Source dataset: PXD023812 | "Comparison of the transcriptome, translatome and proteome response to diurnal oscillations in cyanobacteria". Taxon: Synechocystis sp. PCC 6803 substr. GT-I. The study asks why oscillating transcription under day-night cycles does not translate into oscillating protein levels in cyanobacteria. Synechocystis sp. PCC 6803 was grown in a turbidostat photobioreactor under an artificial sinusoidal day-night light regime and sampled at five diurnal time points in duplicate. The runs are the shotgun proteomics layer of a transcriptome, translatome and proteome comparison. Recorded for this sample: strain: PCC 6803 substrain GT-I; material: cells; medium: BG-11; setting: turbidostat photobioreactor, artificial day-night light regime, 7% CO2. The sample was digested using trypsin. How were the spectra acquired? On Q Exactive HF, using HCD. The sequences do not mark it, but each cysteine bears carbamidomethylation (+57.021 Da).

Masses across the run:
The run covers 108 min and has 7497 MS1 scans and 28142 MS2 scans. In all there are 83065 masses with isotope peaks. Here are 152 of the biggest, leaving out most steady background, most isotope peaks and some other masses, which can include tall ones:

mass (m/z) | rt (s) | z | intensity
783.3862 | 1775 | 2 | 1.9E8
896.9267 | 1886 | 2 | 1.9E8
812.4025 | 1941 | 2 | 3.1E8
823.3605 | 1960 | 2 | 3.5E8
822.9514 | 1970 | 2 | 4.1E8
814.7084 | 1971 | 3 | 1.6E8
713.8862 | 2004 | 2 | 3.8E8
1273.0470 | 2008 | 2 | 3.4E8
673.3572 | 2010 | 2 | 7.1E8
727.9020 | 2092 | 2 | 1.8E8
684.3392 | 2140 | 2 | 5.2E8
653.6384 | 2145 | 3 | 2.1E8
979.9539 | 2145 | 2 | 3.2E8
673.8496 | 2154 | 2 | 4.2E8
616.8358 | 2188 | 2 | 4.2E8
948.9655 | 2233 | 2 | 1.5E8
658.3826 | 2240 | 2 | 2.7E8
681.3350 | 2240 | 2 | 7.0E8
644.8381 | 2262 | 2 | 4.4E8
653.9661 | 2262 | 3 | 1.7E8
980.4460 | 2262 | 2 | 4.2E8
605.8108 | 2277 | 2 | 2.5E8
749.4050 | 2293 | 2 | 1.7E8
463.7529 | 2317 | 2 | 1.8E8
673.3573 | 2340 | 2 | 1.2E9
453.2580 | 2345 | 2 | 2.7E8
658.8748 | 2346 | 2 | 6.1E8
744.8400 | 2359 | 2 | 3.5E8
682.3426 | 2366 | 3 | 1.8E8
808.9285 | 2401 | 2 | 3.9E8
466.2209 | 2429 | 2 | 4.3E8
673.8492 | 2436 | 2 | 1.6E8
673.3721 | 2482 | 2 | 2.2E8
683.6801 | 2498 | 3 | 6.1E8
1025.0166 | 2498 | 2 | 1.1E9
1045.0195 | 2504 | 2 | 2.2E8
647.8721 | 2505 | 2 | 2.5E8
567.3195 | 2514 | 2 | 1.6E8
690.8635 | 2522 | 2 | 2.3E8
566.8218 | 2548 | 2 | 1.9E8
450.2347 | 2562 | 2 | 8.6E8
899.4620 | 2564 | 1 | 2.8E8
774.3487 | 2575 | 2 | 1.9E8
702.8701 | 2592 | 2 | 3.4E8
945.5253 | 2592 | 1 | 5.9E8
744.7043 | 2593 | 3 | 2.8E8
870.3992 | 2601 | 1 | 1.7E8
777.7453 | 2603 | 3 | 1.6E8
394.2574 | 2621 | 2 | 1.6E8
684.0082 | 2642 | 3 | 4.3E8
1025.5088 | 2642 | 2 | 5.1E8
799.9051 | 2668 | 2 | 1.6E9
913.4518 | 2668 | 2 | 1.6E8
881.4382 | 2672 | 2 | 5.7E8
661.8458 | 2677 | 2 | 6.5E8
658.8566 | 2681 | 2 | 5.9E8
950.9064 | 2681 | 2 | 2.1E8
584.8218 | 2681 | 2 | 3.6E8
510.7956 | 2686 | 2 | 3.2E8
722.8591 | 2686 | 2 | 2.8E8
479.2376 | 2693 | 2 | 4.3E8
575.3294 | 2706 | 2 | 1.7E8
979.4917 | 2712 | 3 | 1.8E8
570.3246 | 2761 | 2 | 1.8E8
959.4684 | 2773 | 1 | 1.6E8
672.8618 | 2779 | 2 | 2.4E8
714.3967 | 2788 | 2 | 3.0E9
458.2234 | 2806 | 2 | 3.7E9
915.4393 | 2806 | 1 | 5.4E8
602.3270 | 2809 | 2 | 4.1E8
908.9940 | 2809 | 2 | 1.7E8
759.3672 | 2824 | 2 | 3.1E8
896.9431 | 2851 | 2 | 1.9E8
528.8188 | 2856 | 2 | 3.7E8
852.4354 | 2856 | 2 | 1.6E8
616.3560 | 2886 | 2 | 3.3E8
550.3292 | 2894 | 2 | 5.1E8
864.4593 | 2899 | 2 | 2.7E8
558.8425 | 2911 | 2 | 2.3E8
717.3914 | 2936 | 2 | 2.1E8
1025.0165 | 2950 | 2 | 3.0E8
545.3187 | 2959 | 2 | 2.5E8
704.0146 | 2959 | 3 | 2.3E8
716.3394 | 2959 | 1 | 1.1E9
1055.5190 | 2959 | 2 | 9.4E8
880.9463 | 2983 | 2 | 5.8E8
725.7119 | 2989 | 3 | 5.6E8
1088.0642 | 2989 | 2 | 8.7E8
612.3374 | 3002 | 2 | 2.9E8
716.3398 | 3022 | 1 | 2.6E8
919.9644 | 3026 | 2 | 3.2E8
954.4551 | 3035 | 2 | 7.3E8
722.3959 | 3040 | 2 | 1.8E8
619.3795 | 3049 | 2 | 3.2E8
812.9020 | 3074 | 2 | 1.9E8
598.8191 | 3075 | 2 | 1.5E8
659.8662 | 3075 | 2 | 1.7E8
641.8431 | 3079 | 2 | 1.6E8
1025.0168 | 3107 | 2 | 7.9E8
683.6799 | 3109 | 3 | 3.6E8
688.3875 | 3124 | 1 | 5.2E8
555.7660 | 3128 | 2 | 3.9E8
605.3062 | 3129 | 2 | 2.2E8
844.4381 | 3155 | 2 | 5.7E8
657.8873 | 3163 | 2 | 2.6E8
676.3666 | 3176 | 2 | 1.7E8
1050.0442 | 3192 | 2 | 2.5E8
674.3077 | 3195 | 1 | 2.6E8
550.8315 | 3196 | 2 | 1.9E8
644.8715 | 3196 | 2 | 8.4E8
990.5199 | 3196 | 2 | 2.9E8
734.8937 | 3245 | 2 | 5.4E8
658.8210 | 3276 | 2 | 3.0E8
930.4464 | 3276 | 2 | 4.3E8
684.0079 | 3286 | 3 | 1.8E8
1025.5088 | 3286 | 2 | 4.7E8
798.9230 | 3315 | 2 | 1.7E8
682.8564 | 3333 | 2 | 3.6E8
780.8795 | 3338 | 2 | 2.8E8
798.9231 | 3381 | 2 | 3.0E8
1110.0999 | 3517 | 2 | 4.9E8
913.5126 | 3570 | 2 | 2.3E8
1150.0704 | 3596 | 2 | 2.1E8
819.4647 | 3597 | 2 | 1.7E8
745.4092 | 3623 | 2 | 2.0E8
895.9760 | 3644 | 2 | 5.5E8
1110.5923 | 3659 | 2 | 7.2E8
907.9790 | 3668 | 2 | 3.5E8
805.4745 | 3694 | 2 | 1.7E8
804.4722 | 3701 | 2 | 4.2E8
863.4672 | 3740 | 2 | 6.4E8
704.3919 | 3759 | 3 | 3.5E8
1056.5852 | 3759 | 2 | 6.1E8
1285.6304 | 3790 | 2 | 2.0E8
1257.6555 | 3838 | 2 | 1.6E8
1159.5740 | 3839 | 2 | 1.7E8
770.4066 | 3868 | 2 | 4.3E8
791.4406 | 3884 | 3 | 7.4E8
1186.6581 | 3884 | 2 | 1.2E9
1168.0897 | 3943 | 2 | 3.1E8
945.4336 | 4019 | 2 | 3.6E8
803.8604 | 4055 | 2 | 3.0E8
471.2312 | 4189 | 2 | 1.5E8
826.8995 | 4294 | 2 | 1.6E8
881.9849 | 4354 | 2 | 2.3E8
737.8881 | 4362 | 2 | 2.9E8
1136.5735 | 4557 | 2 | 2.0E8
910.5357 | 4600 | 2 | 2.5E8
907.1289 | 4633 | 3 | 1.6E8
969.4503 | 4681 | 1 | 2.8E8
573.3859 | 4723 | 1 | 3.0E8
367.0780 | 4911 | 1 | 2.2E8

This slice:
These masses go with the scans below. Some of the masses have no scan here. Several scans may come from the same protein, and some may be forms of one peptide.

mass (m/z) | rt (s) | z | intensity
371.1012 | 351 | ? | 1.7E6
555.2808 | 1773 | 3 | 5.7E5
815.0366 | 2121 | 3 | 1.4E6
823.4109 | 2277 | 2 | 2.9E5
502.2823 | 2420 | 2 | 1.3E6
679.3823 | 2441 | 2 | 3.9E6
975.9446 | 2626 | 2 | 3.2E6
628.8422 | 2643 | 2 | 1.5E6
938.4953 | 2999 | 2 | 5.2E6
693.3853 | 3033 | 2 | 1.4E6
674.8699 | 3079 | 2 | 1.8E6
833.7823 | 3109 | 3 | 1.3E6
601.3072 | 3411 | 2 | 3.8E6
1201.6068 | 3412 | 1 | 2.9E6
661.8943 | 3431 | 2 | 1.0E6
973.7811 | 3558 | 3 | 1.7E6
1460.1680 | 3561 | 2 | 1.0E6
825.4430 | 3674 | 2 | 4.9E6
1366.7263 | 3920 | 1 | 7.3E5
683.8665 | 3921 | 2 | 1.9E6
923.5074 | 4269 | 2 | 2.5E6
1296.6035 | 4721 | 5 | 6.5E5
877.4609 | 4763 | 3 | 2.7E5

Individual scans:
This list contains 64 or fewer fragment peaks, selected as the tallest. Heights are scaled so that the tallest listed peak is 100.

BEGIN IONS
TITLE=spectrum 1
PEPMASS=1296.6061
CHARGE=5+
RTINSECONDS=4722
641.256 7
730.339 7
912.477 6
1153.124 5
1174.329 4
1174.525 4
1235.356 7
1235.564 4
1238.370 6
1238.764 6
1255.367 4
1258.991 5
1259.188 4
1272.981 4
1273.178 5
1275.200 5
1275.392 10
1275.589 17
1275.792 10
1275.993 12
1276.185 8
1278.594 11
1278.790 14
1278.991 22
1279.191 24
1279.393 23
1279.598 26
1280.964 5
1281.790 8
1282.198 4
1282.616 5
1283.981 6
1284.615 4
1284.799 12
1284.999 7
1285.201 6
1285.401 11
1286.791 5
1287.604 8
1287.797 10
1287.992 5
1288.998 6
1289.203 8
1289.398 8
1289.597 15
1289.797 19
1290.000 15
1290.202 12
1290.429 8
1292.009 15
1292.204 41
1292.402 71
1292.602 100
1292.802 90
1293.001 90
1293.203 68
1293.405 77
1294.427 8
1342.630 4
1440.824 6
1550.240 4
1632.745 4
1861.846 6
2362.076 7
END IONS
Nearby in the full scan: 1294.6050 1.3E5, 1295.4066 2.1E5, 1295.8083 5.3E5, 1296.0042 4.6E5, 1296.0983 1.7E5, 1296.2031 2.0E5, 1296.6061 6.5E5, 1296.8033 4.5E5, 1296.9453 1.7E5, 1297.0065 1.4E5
Interpreted peaks: nothing assigned
Assignment: unknown

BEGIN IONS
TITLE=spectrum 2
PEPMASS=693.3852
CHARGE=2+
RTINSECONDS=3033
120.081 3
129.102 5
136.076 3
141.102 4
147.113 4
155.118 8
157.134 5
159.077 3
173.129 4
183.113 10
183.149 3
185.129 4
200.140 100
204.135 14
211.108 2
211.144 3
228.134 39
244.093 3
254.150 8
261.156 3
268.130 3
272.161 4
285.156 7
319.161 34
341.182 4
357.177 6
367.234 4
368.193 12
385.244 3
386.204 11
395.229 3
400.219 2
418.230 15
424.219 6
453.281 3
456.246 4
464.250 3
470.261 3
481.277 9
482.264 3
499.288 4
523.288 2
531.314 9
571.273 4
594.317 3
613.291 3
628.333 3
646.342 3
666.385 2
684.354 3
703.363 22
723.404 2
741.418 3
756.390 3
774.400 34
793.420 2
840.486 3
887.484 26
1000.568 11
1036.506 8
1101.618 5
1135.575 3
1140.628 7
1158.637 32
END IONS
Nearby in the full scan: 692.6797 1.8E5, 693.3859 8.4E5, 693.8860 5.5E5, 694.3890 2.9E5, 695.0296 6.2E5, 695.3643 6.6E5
Interpreted peaks: 147.113: y1+ | 204.135: y2+ | 319.161: y3+ | 418.230: y4+ | 531.314: y5+ | 646.342: y6+ | 703.363: y7+ | 774.400: y8+ | 887.484: y9+ | 1000.568: y10+ | 1101.618: y11+ | 1158.637: y12+ | 228.134: b2+ | 285.156: b3+ | 386.204: b4+ | 499.288: b5+ | 129.102: y1-H2O+ | 400.219: y4-H2O+ | 628.333: y6-H2O+ | 756.390: y8-H2O+ | 1140.628: y12-H2O+ | 211.108: b2-NH3+ | 268.130: b3-NH3+ | 368.193: b4-H2O+ | 481.277: b5-H2O+ | 482.264: b5-NH3+ | 666.385: b7-NH3+ | 723.404: b8-NH3+ | 200.140: a2+ | 157.134: int(IA-CO) | 159.077: int(GT) | 185.129: int(IA) | 244.093: int(AGD) | 254.150: int(IGT-H2O) | 272.161: int(IGT) | 357.177: int(IAGD) | 385.244: int(IGTL)
Assignment: NIGTLIAGDIVN[Deamidated]GK (confident, 99%)
From: PilJ protein (pilJ, P73173)

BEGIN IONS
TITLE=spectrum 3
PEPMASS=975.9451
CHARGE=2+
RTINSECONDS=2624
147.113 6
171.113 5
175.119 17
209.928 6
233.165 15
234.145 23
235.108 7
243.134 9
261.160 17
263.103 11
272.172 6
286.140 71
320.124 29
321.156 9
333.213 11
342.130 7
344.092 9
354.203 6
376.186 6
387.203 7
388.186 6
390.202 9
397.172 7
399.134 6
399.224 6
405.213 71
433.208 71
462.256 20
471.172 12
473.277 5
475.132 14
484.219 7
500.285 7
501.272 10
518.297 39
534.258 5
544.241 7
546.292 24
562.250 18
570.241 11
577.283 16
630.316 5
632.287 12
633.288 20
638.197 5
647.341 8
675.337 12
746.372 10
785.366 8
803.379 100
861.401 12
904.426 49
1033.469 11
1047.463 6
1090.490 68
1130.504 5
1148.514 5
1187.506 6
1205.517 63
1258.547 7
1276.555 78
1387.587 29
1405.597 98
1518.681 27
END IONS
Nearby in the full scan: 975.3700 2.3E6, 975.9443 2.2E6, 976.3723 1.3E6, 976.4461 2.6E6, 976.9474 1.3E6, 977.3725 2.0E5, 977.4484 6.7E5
Interpreted peaks: 147.113: y1+ | 234.145: y2+ | 333.213: y3+ | 462.256: y4+ | 577.283: y5+ | 803.379: y7+ | 904.426: y8+ | 1033.469: y9+ | 1090.490: y10+ | 1205.517: y11+ | 1276.555: y12+ | 1405.597: y13+ | 1518.681: y14+ | 171.113: b2+ | 286.140: b3+ | 433.208: b4+ | 546.292: b5+ | 675.337: b6+ | 746.372: b7+ | 861.401: b8+ | 1047.463: b10+ | 1148.514: b11+ | 785.366: y7-H2O+ | 1187.506: y11-H2O+ | 1258.547: y12-H2O+ | 1387.587: y13-H2O+ | 1130.504: b11-H2O+ | 405.213: a4+ | 518.297: a5+ | 647.341: a6+ | 233.165: int(FI-CO) | 235.108: int(DF-CO) | 243.134: int(IE) | 261.160: int(FI) | 263.103: int(DF) | 320.124: int(GDF) | 342.130: int(PED) | 376.186: int(DFI) | 390.202: int(FIE) | 471.172: int(PEDE) | 570.241: int(PEDEV)
Assignment: LGDFIEADGETPEDEVSK (confident, 99%)
From: RNA polymerase sigma factor SigA (sigA, P74565)

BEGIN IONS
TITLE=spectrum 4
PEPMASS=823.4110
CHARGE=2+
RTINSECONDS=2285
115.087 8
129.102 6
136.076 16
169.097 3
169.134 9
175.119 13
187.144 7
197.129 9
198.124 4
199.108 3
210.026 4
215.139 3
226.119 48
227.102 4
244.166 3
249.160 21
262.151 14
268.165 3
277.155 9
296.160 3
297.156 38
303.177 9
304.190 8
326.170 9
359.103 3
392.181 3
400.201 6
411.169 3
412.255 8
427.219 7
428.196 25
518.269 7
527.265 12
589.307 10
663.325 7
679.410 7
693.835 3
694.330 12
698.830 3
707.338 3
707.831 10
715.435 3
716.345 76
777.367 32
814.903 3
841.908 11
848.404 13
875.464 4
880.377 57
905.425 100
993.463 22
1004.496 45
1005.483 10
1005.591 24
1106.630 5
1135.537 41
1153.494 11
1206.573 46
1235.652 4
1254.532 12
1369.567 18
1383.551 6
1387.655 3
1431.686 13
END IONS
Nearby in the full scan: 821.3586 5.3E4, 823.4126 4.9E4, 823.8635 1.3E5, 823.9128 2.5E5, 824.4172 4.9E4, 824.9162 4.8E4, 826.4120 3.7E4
Interpreted peaks: 175.119: y1+ | 303.177: y2+ | 518.269: y4+ | 589.307: y5+ | 777.367: y7+ | 848.404: y8+ | 905.425: y9+ | 1004.496: y10+ | 1135.537: y11+ | 1206.573: y12+ | 1431.686: y14+ | 716.345: y14++ | 215.139: b2+ | 707.338: y14-H2O++ | 707.831: y14-NH3++ | 197.129: b2-H2O+ | 187.144: a2+ | 814.903: p-NH3++ | 198.124: int(PQ-CO) | 199.108: int(TP) | 226.119: int(PQ) | 297.156: int(PQA) | 428.196: int(PQAM) | 527.265: int(PQAMV)
Assignment: LTPQAMVGAGMASQQR (confident, 99%)
From: Slr1503 protein (slr1503, P73939)

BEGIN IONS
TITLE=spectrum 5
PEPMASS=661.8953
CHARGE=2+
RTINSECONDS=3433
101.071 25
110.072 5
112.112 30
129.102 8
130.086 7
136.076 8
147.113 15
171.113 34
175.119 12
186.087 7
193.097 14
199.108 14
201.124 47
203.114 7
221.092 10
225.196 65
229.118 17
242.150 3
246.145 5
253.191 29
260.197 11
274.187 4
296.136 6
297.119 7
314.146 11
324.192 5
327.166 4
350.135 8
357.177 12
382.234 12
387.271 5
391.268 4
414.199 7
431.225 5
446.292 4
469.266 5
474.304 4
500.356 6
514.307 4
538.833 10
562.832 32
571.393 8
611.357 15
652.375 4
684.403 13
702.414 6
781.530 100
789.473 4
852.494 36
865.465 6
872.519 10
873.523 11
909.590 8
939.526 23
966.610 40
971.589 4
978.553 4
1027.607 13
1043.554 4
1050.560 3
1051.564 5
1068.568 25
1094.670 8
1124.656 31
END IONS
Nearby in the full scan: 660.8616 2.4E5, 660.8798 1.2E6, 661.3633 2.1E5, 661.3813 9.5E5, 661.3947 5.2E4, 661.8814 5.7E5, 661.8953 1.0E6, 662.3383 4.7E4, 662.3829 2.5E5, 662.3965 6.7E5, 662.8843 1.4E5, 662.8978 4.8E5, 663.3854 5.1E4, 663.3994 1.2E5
Interpreted peaks: 175.119: y1+ | 274.187: y2+ | 387.271: y3+ | 500.356: y4+ | 571.393: y5+ | 781.530: y7+ | 391.268: y7++ | 909.590: y8+ | 966.610: y9+ | 1094.670: y10+ | 229.118: b2+ | 357.177: b3+ | 414.199: b4+ | 201.124: a2+ | 314.146: int(QGQ) | 101.071: immonium Q
Assignment: DIQGQPLALLVR (confident, 99%)
From: PilJ protein (pilJ, P73173)
Probably mixed in: GYEVGILDSLVR (2+, m/z 660.86): 221.092: b2+ | 350.135: b3+ | 474.304: y4+ | 702.414: y6+ | 872.519: y8+ | 971.589: y9+

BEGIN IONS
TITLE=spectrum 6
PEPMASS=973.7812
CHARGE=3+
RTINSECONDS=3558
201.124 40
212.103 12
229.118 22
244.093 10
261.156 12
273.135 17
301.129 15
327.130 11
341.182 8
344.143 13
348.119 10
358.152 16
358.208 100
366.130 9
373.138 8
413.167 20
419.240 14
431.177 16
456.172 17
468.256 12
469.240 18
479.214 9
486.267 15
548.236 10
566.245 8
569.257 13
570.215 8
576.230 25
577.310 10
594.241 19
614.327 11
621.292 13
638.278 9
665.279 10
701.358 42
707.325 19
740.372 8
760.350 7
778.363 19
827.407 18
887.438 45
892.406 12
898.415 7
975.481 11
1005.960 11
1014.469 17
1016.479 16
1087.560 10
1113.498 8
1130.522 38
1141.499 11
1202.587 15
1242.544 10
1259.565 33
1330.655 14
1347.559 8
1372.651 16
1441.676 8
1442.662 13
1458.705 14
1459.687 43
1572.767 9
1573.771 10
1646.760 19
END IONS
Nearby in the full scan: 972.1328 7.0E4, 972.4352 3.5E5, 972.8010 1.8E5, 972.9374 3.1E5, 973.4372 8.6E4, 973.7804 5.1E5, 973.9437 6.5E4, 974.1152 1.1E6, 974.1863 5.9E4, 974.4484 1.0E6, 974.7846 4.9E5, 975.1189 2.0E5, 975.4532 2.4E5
Interpreted peaks: 261.156: y2+ | 358.208: y3+ | 486.267: y4+ | 614.327: y5+ | 701.358: y6+ | 887.438: y7+ | 1016.479: y8+ | 1130.522: y9+ | 1259.565: y10+ | 1372.651: y11+ | 1459.687: y12+ | 1572.767: y13+ | 1014.469: y17++ | 229.118: b2+ | 344.143: b3+ | 431.177: b4+ | 594.241: b5+ | 707.325: b6+ | 778.363: b7+ | 892.406: b8+ | 1347.559: b12+ | 341.182: y3-NH3+ | 468.256: y4-H2O+ | 469.240: y4-NH3+ | 1113.498: y9-NH3+ | 1242.544: y10-NH3+ | 1441.676: y12-H2O+ | 1005.960: y17-NH3++ | 413.167: b4-H2O+ | 576.230: b5-H2O+ | 760.350: b7-H2O+ | 201.124: a2+ | 566.245: a5+ | 212.103: int(NP) | 244.093: int(NE) | 327.130: int(NPD) | 348.119: int(DSY-H2O) | 366.130: int(DSY) | 373.138: int(ENE) | 456.172: int(PDNE) | 479.214: int(IDSY) | 569.257: int(PDNEL) | 1573.771: y13+ isotope
Assignment: DIDSYLANPDNELSLENEWSQQPNK (confident, 99%)
From: RNA polymerase sigma factor SigA (sigA, P74565)
Probably mixed in: NWGMQQDLFSYSAPFR (2+, m/z 973.95): 301.129: b2+ | 358.152: b3+ | 419.240: y3+ | 577.310: y5+ | 740.372: y6+ | 827.407: y7+ | 1087.560: y9+ | 1202.587: y10+ | 1458.705: y12+ | 1646.760: y14+

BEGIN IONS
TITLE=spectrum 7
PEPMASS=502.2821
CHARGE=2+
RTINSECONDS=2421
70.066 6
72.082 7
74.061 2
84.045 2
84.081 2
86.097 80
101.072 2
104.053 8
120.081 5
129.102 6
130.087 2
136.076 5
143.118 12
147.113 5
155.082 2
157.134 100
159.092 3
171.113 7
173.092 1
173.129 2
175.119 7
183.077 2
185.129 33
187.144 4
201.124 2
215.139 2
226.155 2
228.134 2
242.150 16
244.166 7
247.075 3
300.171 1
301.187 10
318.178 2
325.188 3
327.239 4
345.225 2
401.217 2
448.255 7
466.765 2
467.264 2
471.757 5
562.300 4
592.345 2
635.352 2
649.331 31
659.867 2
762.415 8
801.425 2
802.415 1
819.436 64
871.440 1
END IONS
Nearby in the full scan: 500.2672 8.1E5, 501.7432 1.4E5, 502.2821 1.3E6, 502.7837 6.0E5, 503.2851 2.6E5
Interpreted peaks: 147.113: y1+ | 244.166: y2+ | 301.187: y3+ | 448.255: y4+ | 562.300: y5+ | 649.331: y6+ | 762.415: y7+ | 819.436: y8+ | 466.765: y9++ | 185.129: b2+ | 242.150: b3+ | 129.102: y1-H2O+ | 130.087: y1-NH3+ | 226.155: y2-H2O+ | 801.425: y8-H2O+ | 802.415: y8-NH3+ | 401.217: y8-H2O++ | 157.134: a2+ | 143.118: int(LG-CO) | 155.082: int(GP) | 171.113: int(LG) | 173.129: int(LS-CO) | 201.124: int(LS) | 70.066: immonium P | 84.081: immonium K-NH3 | 86.097: immonium L/I | 120.081: immonium F | 467.264: y9++ isotope
Assignment: ALGLSNFGPK (confident, 99%)
From: Slr1503 protein (slr1503, P73939)

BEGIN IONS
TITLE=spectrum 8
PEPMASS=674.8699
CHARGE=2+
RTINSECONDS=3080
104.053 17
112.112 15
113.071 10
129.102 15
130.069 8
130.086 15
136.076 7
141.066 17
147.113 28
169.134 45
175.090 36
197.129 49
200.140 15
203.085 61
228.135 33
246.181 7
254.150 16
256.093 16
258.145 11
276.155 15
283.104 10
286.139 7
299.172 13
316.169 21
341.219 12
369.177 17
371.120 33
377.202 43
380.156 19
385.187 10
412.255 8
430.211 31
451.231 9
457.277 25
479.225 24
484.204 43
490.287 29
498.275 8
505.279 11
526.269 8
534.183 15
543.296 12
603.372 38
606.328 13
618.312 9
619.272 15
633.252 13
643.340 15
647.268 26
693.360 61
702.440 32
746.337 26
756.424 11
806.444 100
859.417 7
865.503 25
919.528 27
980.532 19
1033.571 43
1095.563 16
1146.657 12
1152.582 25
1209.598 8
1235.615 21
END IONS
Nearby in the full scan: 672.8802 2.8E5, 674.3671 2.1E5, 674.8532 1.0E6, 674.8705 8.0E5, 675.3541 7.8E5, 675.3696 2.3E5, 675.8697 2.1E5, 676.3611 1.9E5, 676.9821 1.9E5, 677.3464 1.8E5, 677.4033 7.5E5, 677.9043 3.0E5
Interpreted peaks: 147.113: y1+ | 246.181: y2+ | 505.279: y5+ | 606.328: y6+ | 693.360: y7+ | 806.444: y8+ | 919.528: y9+ | 1033.571: y10+ | 1146.657: y11+ | 203.085: b2+ | 316.169: b3+ | 430.211: b4+ | 543.296: b5+ | 129.102: y1-H2O+ | 130.086: y1-NH3+ | 526.269: b5-NH3+ | 175.090: a2+ | 299.172: int(ALN) | 341.219: int(LNI) | 412.255: int(ALNI) | 104.053: immonium M
Assignment: MALNILSTGAMVK (confident, 99%)
From: N-acetylmuramic acid 6-phosphate etherase (murQ, P73585)

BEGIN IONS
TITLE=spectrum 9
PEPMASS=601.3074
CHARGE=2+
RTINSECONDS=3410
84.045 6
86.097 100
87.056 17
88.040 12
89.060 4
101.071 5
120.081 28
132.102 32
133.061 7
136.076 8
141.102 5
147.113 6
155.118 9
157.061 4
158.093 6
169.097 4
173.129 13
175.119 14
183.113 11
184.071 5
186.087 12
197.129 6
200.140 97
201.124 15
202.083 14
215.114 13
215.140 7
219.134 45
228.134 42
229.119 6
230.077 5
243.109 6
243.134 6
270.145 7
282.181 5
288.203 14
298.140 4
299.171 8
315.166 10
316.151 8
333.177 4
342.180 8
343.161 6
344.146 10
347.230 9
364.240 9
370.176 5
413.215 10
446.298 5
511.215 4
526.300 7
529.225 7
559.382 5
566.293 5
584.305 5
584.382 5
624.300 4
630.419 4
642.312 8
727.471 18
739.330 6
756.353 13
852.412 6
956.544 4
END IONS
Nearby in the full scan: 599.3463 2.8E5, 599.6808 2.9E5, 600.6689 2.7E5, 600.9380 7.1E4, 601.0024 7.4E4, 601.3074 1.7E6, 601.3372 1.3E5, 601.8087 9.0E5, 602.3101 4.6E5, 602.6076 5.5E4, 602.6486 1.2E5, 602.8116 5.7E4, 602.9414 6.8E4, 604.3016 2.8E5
Interpreted peaks: 132.102: y1+ | 219.134: y2+ | 333.177: y3+ | 228.134: b2+ | 413.215: b4+ | 526.300: b5+ | 756.353: b7+ | 201.124: y2-H2O+ | 315.166: y3-H2O+ | 316.151: y3-NH3+ | 624.300: b6-NH3+ | 739.330: b7-NH3+ | 852.412: b8-NH3+ | 87.056: a1+ | 200.140: a2+ | 158.093: int(GQ-CO) | 184.071: int(NS-H2O) | 186.087: int(GQ) | 202.083: int(NS) | 229.119: int(LD) | 299.171: int(IGQ) | 343.161: int(DLN) | 344.146: int(LDD) | 84.045: immonium Q-NH3 | 86.097: immonium L/I | 88.040: immonium D | 101.071: immonium Q
Assignment: NIGQLDDLNSL (confident, 99%)
From: Malonyl CoA-acyl carrier protein transacylase (fabD, P73242)

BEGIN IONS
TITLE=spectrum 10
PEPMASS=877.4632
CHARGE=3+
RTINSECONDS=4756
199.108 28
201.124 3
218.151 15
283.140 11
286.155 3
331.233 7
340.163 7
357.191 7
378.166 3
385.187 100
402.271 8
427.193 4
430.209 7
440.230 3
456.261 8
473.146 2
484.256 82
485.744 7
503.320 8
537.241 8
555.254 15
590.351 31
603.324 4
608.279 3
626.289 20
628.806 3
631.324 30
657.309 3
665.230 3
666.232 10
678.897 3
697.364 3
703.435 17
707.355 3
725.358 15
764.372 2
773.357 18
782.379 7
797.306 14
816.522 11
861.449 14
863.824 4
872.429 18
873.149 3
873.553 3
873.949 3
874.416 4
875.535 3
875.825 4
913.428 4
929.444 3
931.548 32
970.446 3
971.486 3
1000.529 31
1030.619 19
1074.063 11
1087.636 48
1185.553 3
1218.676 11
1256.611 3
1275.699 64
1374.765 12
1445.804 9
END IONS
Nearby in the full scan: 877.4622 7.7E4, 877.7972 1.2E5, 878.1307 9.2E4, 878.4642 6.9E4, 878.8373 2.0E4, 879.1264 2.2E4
Interpreted peaks: 218.151: y2+ | 331.233: y3+ | 402.271: y4+ | 503.320: y5+ | 590.351: y6+ | 703.435: y7+ | 816.522: y8+ | 931.548: y9+ | 1030.619: y10+ | 1087.636: y11+ | 1218.676: y12+ | 1275.699: y13+ | 1374.765: y14+ | 1445.804: y15+ | 1000.529: y21++ | 1074.063: y22++ | 199.108: b2+ | 385.187: b3+ | 484.256: b4+ | 631.324: b5+ | 1256.611: b12+ | 201.124: y2-NH3+ | 357.191: a3+ | 456.261: a4+ | 283.140: int(PGQ) | 286.155: int(WV) | 340.163: int(PGQG) | 427.193: int(PGQGS) | 430.209: int(FPGQ) | 555.254: int(PGQGSQ)
Assignment: [Delta:H(2)C(2)]-TAWVFPGQGSQAVGMGVDLLSTAIAK (probable, 90%)
From: Malonyl CoA-acyl carrier protein transacylase (fabD, P73242)

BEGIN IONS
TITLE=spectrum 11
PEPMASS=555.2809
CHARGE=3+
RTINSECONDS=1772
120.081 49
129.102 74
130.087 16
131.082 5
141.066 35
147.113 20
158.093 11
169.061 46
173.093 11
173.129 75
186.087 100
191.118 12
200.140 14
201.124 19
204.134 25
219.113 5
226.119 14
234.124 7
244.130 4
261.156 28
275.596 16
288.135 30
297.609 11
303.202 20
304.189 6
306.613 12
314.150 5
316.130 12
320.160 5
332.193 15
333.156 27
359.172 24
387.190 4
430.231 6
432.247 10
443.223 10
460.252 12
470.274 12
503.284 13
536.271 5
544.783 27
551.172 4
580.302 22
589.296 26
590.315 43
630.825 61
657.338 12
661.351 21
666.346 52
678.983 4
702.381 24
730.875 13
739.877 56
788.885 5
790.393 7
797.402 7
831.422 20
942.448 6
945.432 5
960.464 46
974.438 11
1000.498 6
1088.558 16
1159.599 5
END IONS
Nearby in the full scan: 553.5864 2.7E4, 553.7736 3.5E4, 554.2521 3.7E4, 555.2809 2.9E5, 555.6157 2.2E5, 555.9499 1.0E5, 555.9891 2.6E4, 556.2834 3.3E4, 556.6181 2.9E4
Interpreted peaks: 147.113: y1+ | 261.156: y2+ | 131.082: y2++ | 332.193: y3+ | 460.252: y4+ | 589.296: y5+ | 702.381: y6+ | 831.422: y7+ | 960.464: y8+ | 1088.558: y9+ | 544.783: y9++ | 1159.599: y10+ | 580.302: y10++ | 630.825: y11++ | 666.346: y12++ | 739.877: y13++ | 186.087: b2+ | 333.156: b3+ | 129.102: y1-H2O+ | 130.087: y1-NH3+ | 244.130: y2-NH3+ | 443.223: y4-NH3+ | 942.448: y8-H2O+ | 536.271: y9-NH3++ | 657.338: y12-H2O++ | 730.875: y13-H2O++ | 169.061: b2-NH3+ | 316.130: b3-NH3+ | 945.432: b9-NH3+ | 158.093: a2+ | 173.093: int(AT) | 191.118: int(FA-CO) | 200.140: int(AK) | 219.113: int(FA) | 320.160: int(FAT) | 387.190: int(KEE) | 430.231: int(TAKE) | 120.081: immonium F
Assignment: ANFATAKEELEQANK (confident, 99%)
From: Aldehyde decarbonylase (sll0208, Q55688)

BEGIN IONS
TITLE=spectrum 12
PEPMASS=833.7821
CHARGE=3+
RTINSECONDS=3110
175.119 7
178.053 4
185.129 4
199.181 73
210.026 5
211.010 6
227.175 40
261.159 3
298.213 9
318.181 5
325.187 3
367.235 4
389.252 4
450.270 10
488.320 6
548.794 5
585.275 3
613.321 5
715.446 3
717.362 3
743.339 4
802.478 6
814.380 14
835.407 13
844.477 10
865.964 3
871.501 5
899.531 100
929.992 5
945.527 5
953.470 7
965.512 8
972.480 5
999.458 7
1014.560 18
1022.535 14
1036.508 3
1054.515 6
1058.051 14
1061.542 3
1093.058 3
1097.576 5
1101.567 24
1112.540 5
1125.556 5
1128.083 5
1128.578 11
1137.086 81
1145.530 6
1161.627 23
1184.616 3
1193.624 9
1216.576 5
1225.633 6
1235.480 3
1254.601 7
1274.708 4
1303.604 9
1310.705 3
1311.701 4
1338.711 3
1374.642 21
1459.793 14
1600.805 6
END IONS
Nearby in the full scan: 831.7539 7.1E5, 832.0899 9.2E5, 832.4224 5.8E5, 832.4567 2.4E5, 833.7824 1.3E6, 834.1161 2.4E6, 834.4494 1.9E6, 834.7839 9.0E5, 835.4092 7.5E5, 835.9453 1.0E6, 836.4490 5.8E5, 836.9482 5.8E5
Interpreted peaks: 175.119: y1+ | 389.252: y3+ | 488.320: y4+ | 715.446: y6+ | 802.478: y7+ | 899.531: y8+ | 450.270: y8++ | 1014.560: y9+ | 1161.627: y10+ | 1274.708: y11+ | 1459.793: y13+ | 865.964: y15++ | 929.992: y16++ | 965.512: y17++ | 1022.535: y18++ | 1058.051: y19++ | 1101.567: y20++ | 1137.086: y21++ | 1193.624: y22++ | 227.175: b2+ | 298.213: b3+ | 1097.576: b11+ | 1225.633: b12+ | 613.321: b12++ | 1338.711: b13+ | 1600.805: b15+ | 1093.058: y20-NH3++ | 1128.083: y21-H2O++ | 1128.578: y21-NH3++ | 1184.616: y22-H2O++ | 367.235: b4-H2O+ | 199.181: a2+ | 185.129: int(IA) | 261.159: int(IF)
Assignment: IIASANAQRN[Deamidated]GQIFDPSNLVTLR (probable, 95%)
From: PilJ protein (pilJ, P73173)

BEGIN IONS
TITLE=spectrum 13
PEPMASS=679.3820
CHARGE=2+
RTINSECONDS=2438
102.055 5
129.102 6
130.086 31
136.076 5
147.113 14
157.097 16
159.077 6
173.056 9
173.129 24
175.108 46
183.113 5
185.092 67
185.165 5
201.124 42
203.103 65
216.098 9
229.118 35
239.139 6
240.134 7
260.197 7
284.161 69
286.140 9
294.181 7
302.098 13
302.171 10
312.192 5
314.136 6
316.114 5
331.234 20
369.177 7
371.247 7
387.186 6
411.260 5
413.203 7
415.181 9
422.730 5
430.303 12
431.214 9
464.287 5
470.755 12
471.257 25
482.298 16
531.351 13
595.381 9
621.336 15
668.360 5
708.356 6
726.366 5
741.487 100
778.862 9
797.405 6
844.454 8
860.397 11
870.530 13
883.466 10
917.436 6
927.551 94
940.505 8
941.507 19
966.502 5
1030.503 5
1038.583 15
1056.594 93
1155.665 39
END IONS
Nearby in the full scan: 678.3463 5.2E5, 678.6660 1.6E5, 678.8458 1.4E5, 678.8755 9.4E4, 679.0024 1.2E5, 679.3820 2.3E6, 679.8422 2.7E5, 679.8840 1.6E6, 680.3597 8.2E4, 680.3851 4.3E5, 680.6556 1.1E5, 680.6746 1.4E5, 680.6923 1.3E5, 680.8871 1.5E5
Interpreted peaks: 147.113: y1+ | 260.197: y2+ | 331.234: y3+ | 430.303: y4+ | 531.351: y5+ | 741.487: y7+ | 371.247: y7++ | 870.530: y8+ | 927.551: y9+ | 1056.594: y10+ | 1155.665: y11+ | 203.103: b2+ | 302.171: b3+ | 431.214: b4+ | 129.102: y1-H2O+ | 130.086: y1-NH3+ | 1038.583: y10-H2O+ | 185.092: b2-H2O+ | 284.161: b3-H2O+ | 413.203: b4-H2O+ | 175.108: a2+ | 173.129: int(TV-CO) | 183.113: int(TV-H2O) | 201.124: int(TV) | 229.118: int(VE) | 286.140: int(VEG) | 294.181: int(PLT-H2O) | 312.192: int(PLT) | 316.114: int(EGE) | 387.186: int(TVEG) | 411.260: int(PLTV) | 415.181: int(VEGE) | 482.298: int(PLTVA) | 595.381: int(PLTVAI) | 102.055: immonium E
Assignment: TTVEGEPLTVAIK (confident, 99%)
From: PilJ protein (pilJ, P73173)

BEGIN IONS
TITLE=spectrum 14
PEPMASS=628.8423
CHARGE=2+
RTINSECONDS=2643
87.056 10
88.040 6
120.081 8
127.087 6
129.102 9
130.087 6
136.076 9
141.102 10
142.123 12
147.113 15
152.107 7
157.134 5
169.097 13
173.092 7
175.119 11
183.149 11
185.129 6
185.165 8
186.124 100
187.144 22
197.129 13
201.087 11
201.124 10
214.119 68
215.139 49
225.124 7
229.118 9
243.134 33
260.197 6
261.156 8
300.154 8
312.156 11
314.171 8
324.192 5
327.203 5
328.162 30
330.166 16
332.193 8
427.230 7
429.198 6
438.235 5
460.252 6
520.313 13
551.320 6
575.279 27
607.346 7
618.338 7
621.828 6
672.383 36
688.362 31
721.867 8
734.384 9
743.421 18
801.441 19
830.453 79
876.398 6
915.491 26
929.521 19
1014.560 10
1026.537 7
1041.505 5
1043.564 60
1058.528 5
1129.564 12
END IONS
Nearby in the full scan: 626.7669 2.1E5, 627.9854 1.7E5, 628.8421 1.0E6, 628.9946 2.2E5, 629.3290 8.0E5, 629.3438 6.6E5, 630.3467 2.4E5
Interpreted peaks: 175.119: y1+ | 672.383: y5+ | 743.421: y6+ | 830.453: y7+ | 929.521: y8+ | 1043.564: y9+ | 214.119: b2+ | 328.162: b3+ | 427.230: b4+ | 1026.537: y9-NH3+ | 87.056: a1+ | 186.124: a2+ | 141.102: int(AP-CO) | 169.097: int(AP)
Assignment: NVNVSAPTWLR (confident, 99%)
From: High-affinity branched-chain amino acid transport protein (livH, P73350)

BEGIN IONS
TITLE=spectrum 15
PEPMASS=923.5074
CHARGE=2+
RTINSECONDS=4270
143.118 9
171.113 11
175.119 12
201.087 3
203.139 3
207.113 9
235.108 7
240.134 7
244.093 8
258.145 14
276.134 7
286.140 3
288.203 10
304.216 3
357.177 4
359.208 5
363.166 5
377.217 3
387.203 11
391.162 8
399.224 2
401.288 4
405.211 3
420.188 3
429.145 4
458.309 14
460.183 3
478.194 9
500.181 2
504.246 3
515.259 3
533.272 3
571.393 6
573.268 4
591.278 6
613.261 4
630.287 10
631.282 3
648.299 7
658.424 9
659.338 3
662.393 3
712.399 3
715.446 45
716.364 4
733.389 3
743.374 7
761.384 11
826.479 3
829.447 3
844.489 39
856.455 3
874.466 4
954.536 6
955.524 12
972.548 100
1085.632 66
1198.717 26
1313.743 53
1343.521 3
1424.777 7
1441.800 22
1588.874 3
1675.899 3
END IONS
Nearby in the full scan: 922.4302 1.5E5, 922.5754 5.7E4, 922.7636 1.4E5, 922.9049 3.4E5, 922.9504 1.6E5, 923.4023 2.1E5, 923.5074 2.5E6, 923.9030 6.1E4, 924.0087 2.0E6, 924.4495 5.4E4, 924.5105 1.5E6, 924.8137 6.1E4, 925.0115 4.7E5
Interpreted peaks: 175.119: y1+ | 288.203: y2+ | 401.288: y3+ | 458.309: y4+ | 571.393: y5+ | 658.424: y6+ | 715.446: y7+ | 844.489: y8+ | 972.548: y9+ | 1085.632: y10+ | 1198.717: y11+ | 1313.743: y12+ | 1441.800: y13+ | 1588.874: y14+ | 1675.899: y15+ | 171.113: b2+ | 258.145: b3+ | 405.211: b4+ | 533.272: b5+ | 648.299: b6+ | 761.384: b7+ | 874.466: b8+ | 826.479: y8-H2O+ | 954.536: y9-H2O+ | 955.524: y9-NH3+ | 1424.777: y13-NH3+ | 712.399: y13-H2O++ | 829.447: y15-H2O++ | 240.134: b3-H2O+ | 387.203: b4-H2O+ | 515.259: b5-H2O+ | 630.287: b6-H2O+ | 743.374: b7-H2O+ | 856.455: b8-H2O+ | 143.118: a2+ | 377.217: a4+ | 733.389: a7+ | 207.113: int(SF-CO) | 235.108: int(SF) | 244.093: int(QD) | 276.134: int(FQ) | 357.177: int(QDL) | 363.166: int(SFQ) | 391.162: int(FQD) | 478.194: int(SFQD) | 504.246: int(FQDL)
Assignment: GLSFQDLIQEGSLGLIR (confident, 99%)
From: RNA polymerase sigma factor SigA (sigA, P74565)

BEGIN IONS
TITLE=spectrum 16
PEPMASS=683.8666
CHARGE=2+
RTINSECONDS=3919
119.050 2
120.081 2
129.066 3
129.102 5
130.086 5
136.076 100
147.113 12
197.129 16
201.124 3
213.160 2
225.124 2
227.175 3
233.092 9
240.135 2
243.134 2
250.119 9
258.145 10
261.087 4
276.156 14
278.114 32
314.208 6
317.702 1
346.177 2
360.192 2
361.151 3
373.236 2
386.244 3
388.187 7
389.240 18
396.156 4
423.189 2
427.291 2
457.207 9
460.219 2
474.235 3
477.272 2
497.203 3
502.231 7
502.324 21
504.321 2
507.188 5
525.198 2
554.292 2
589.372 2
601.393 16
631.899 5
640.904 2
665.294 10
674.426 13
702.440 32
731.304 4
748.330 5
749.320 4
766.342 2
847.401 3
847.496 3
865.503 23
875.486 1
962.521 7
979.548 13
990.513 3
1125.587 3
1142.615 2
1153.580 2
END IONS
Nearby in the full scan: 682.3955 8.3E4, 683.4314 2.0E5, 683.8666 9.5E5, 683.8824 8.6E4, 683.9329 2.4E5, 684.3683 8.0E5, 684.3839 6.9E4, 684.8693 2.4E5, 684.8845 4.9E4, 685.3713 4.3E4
Interpreted peaks: 147.113: y1+ | 276.156: y2+ | 389.240: y3+ | 502.324: y4+ | 601.393: y5+ | 702.440: y6+ | 865.503: y7+ | 979.548: y8+ | 1142.615: y9+ | 225.124: b2+ | 388.187: b3+ | 502.231: b4+ | 665.294: b5+ | 766.342: b6+ | 129.102: y1-H2O+ | 130.086: y1-NH3+ | 258.145: y2-H2O+ | 847.496: y7-H2O+ | 962.521: y8-NH3+ | 1125.587: y9-NH3+ | 748.330: b6-H2O+ | 749.320: b6-NH3+ | 847.401: b7-H2O+ | 197.129: a2+ | 360.192: a3+ | 474.235: a4+ | 201.124: int(TV) | 213.160: int(VL) | 227.175: int(LL) | 243.134: int(LE) | 250.119: int(YN-CO) | 278.114: int(YN) | 314.208: int(TVL) | 427.291: int(TVLL) | 477.272: int(YTVL) | 136.076: immonium Y
Assignment: [Gln->pyro-Glu]-QIYNYTVLLEK (confident, 99%)
From: UPF0150 protein ssr1765 (ssr1765, P72913)

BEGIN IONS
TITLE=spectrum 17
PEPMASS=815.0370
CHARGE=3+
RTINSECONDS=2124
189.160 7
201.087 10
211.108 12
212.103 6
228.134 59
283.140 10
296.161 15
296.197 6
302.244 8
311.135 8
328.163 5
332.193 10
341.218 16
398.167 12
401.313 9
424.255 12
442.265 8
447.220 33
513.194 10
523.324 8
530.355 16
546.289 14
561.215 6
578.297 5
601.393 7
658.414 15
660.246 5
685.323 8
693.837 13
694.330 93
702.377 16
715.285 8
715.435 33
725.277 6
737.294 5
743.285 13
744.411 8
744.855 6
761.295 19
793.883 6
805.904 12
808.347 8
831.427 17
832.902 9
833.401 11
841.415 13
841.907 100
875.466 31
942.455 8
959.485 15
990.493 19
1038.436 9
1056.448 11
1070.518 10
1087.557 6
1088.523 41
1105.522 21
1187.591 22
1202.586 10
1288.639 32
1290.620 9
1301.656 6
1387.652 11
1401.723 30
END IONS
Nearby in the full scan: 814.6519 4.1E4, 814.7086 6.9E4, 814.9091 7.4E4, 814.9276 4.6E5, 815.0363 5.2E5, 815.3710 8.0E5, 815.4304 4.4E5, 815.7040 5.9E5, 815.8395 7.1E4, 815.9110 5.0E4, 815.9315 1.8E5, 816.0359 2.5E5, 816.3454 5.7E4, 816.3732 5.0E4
Interpreted peaks: nothing assigned
Assignment: no peptide assigned

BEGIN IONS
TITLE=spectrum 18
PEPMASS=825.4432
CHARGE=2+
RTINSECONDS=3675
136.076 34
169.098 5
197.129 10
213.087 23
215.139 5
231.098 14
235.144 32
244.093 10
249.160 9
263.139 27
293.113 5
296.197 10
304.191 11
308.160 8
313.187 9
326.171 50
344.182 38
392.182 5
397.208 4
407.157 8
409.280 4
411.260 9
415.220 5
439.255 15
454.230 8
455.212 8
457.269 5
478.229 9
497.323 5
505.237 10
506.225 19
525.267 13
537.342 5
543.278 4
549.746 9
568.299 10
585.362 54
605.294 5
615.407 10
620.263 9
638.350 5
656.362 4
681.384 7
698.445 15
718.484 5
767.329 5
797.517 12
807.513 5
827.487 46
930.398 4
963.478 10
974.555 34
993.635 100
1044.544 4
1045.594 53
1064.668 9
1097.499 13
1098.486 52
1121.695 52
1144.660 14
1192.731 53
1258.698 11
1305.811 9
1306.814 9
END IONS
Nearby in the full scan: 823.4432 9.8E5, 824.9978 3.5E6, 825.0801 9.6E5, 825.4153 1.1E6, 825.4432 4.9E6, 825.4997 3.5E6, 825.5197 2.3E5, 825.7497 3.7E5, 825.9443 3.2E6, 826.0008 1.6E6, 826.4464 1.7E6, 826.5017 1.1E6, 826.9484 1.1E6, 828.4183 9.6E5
Interpreted peaks: 615.407: y5+ | 827.487: y7+ | 974.555: y8+ | 1045.594: y9+ | 1144.660: y10+ | 1258.698: y11+ | 263.139: b2+ | 392.182: b3+ | 506.225: b4+ | 605.294: b5+ | 235.144: a2+ | 478.229: a4+ | 326.171: int(PDL) | 407.157: int(YEN) | 455.212: int(PDLE) | 568.299: int(PDLEL) | 681.384: int(PDLELL) | 136.076: immonium Y
Assignment: VYENVAFPDLELLK (confident, 99%)
From: PilJ protein (pilJ, P73173)
Probably mixed in: ETLIAGAPVVLPLVEK (2+, m/z 825.00): 231.098: b2+ | 344.182: b3+ | 457.269: b4+ | 585.362: y5+ | 656.362: b7+ | 698.445: y6+ | 797.517: y7+ | 993.635: y9+ | 1064.668: y10+ | 1121.695: y11+ | 1192.731: y12+ | 1305.811: y13+

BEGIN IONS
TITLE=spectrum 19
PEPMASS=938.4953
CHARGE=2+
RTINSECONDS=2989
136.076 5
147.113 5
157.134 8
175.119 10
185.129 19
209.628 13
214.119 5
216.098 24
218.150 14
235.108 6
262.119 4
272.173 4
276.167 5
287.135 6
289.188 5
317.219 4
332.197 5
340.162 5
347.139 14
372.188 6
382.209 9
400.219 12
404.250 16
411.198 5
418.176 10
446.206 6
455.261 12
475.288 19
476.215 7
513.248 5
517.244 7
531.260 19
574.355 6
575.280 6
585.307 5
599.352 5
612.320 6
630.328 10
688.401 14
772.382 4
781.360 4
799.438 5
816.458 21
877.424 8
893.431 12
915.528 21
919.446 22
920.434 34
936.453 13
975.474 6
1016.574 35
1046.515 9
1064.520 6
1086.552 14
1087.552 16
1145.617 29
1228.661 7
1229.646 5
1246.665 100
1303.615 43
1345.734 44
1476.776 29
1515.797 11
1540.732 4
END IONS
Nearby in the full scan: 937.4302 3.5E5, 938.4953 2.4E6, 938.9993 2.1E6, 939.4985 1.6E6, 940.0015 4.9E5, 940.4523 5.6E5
Interpreted peaks: 147.113: y1+ | 218.150: y2+ | 317.219: y3+ | 404.250: y4+ | 475.288: y5+ | 574.355: y6+ | 688.401: y7+ | 816.458: y8+ | 915.528: y9+ | 1016.574: y10+ | 1145.617: y11+ | 1246.665: y12+ | 1345.734: y13+ | 1476.776: y14+ | 185.129: b2+ | 400.219: b4+ | 531.260: b5+ | 630.328: b6+ | 799.438: y8-NH3+ | 1228.661: y12-H2O+ | 1229.646: y12-NH3+ | 382.209: b4-H2O+ | 513.248: b5-H2O+ | 612.320: b6-H2O+ | 157.134: a2+ | 214.119: int(NV) | 216.098: int(SQ) | 287.135: int(ASQ) | 347.139: int(SQM) | 372.188: int(NVAS) | 418.176: int(ASQM) | 446.206: int(SQMV)
Assignment: LASQMVTETVQNVASVAK (confident, 99%)
From: PilJ protein (pilJ, P73173)

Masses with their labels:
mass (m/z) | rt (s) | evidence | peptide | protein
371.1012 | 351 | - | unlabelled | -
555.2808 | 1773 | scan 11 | ANFATAKEELEQANK | sll0208
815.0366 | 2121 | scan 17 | unlabelled | -
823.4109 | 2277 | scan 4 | LTPQAMVGAGMASQQR | Slr1503 protein (P73939)
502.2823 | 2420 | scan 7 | ALGLSNFGPK | Slr1503 protein (P73939)
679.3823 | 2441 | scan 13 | TTVEGEPLTVAIK | pilJ
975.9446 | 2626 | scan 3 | LGDFIEADGETPEDEVSK | sigA
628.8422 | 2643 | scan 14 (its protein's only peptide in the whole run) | NVNVSAPTWLR | livH (rests on one peptide)
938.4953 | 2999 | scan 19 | LASQMVTETVQNVASVAK | pilJ
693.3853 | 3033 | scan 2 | NIGTLIAGDIVN[Deamidated]GK | pilJ
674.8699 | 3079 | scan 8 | MALNILSTGAMVK | murQ
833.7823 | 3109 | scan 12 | IIASANAQRN[Deamidated]GQIFDPSNLVTLR | pilJ
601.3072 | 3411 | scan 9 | NIGQLDDLNSL | fabD
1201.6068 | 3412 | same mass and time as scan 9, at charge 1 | NIGQLDDLNSL | fabD
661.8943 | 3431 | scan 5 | DIQGQPLALLVR | pilJ
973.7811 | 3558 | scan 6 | DIDSYLANPDNELSLENEWSQQPNK | sigA
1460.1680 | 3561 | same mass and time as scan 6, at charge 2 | DIDSYLANPDNELSLENEWSQQPNK | sigA
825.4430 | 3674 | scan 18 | VYENVAFPDLELLK | pilJ
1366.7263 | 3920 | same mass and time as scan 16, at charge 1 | [Gln->pyro-Glu]-QIYNYTVLLEK | ssr1765
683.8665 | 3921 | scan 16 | [Gln->pyro-Glu]-QIYNYTVLLEK | ssr1765
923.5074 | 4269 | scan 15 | GLSFQDLIQEGSLGLIR | sigA
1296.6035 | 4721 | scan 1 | unlabelled | -
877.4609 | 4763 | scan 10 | [Delta:H(2)C(2)]-TAWVFPGQGSQAVGMGVDLLSTAIAK | fabD

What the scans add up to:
- Scans 2, 5, 12, 13, 18 and 19: 6 peptides of PilJ protein (pilJ, P73173). These scans cover residues 329-351, 402-415, 459-472, 486-498, 502-513 and 903-920 of its 953 residues.
- Scans 3, 6 and 15: 3 peptides of RNA polymerase sigma factor SigA (sigA, P74565). These scans cover residues 150-174, 212-228 and 333-350 of its 425 residues.
- Scans 4 and 7: 2 peptides of Slr1503 protein (slr1503, P73939). These scans cover residues 101-116 and 156-165 of its 330 residues.
- Scans 9 and 10: 2 peptides of Malonyl CoA-acyl carrier protein transacylase (fabD, P73242). These scans cover residues 3-28 and 283-293 of its 293 residues.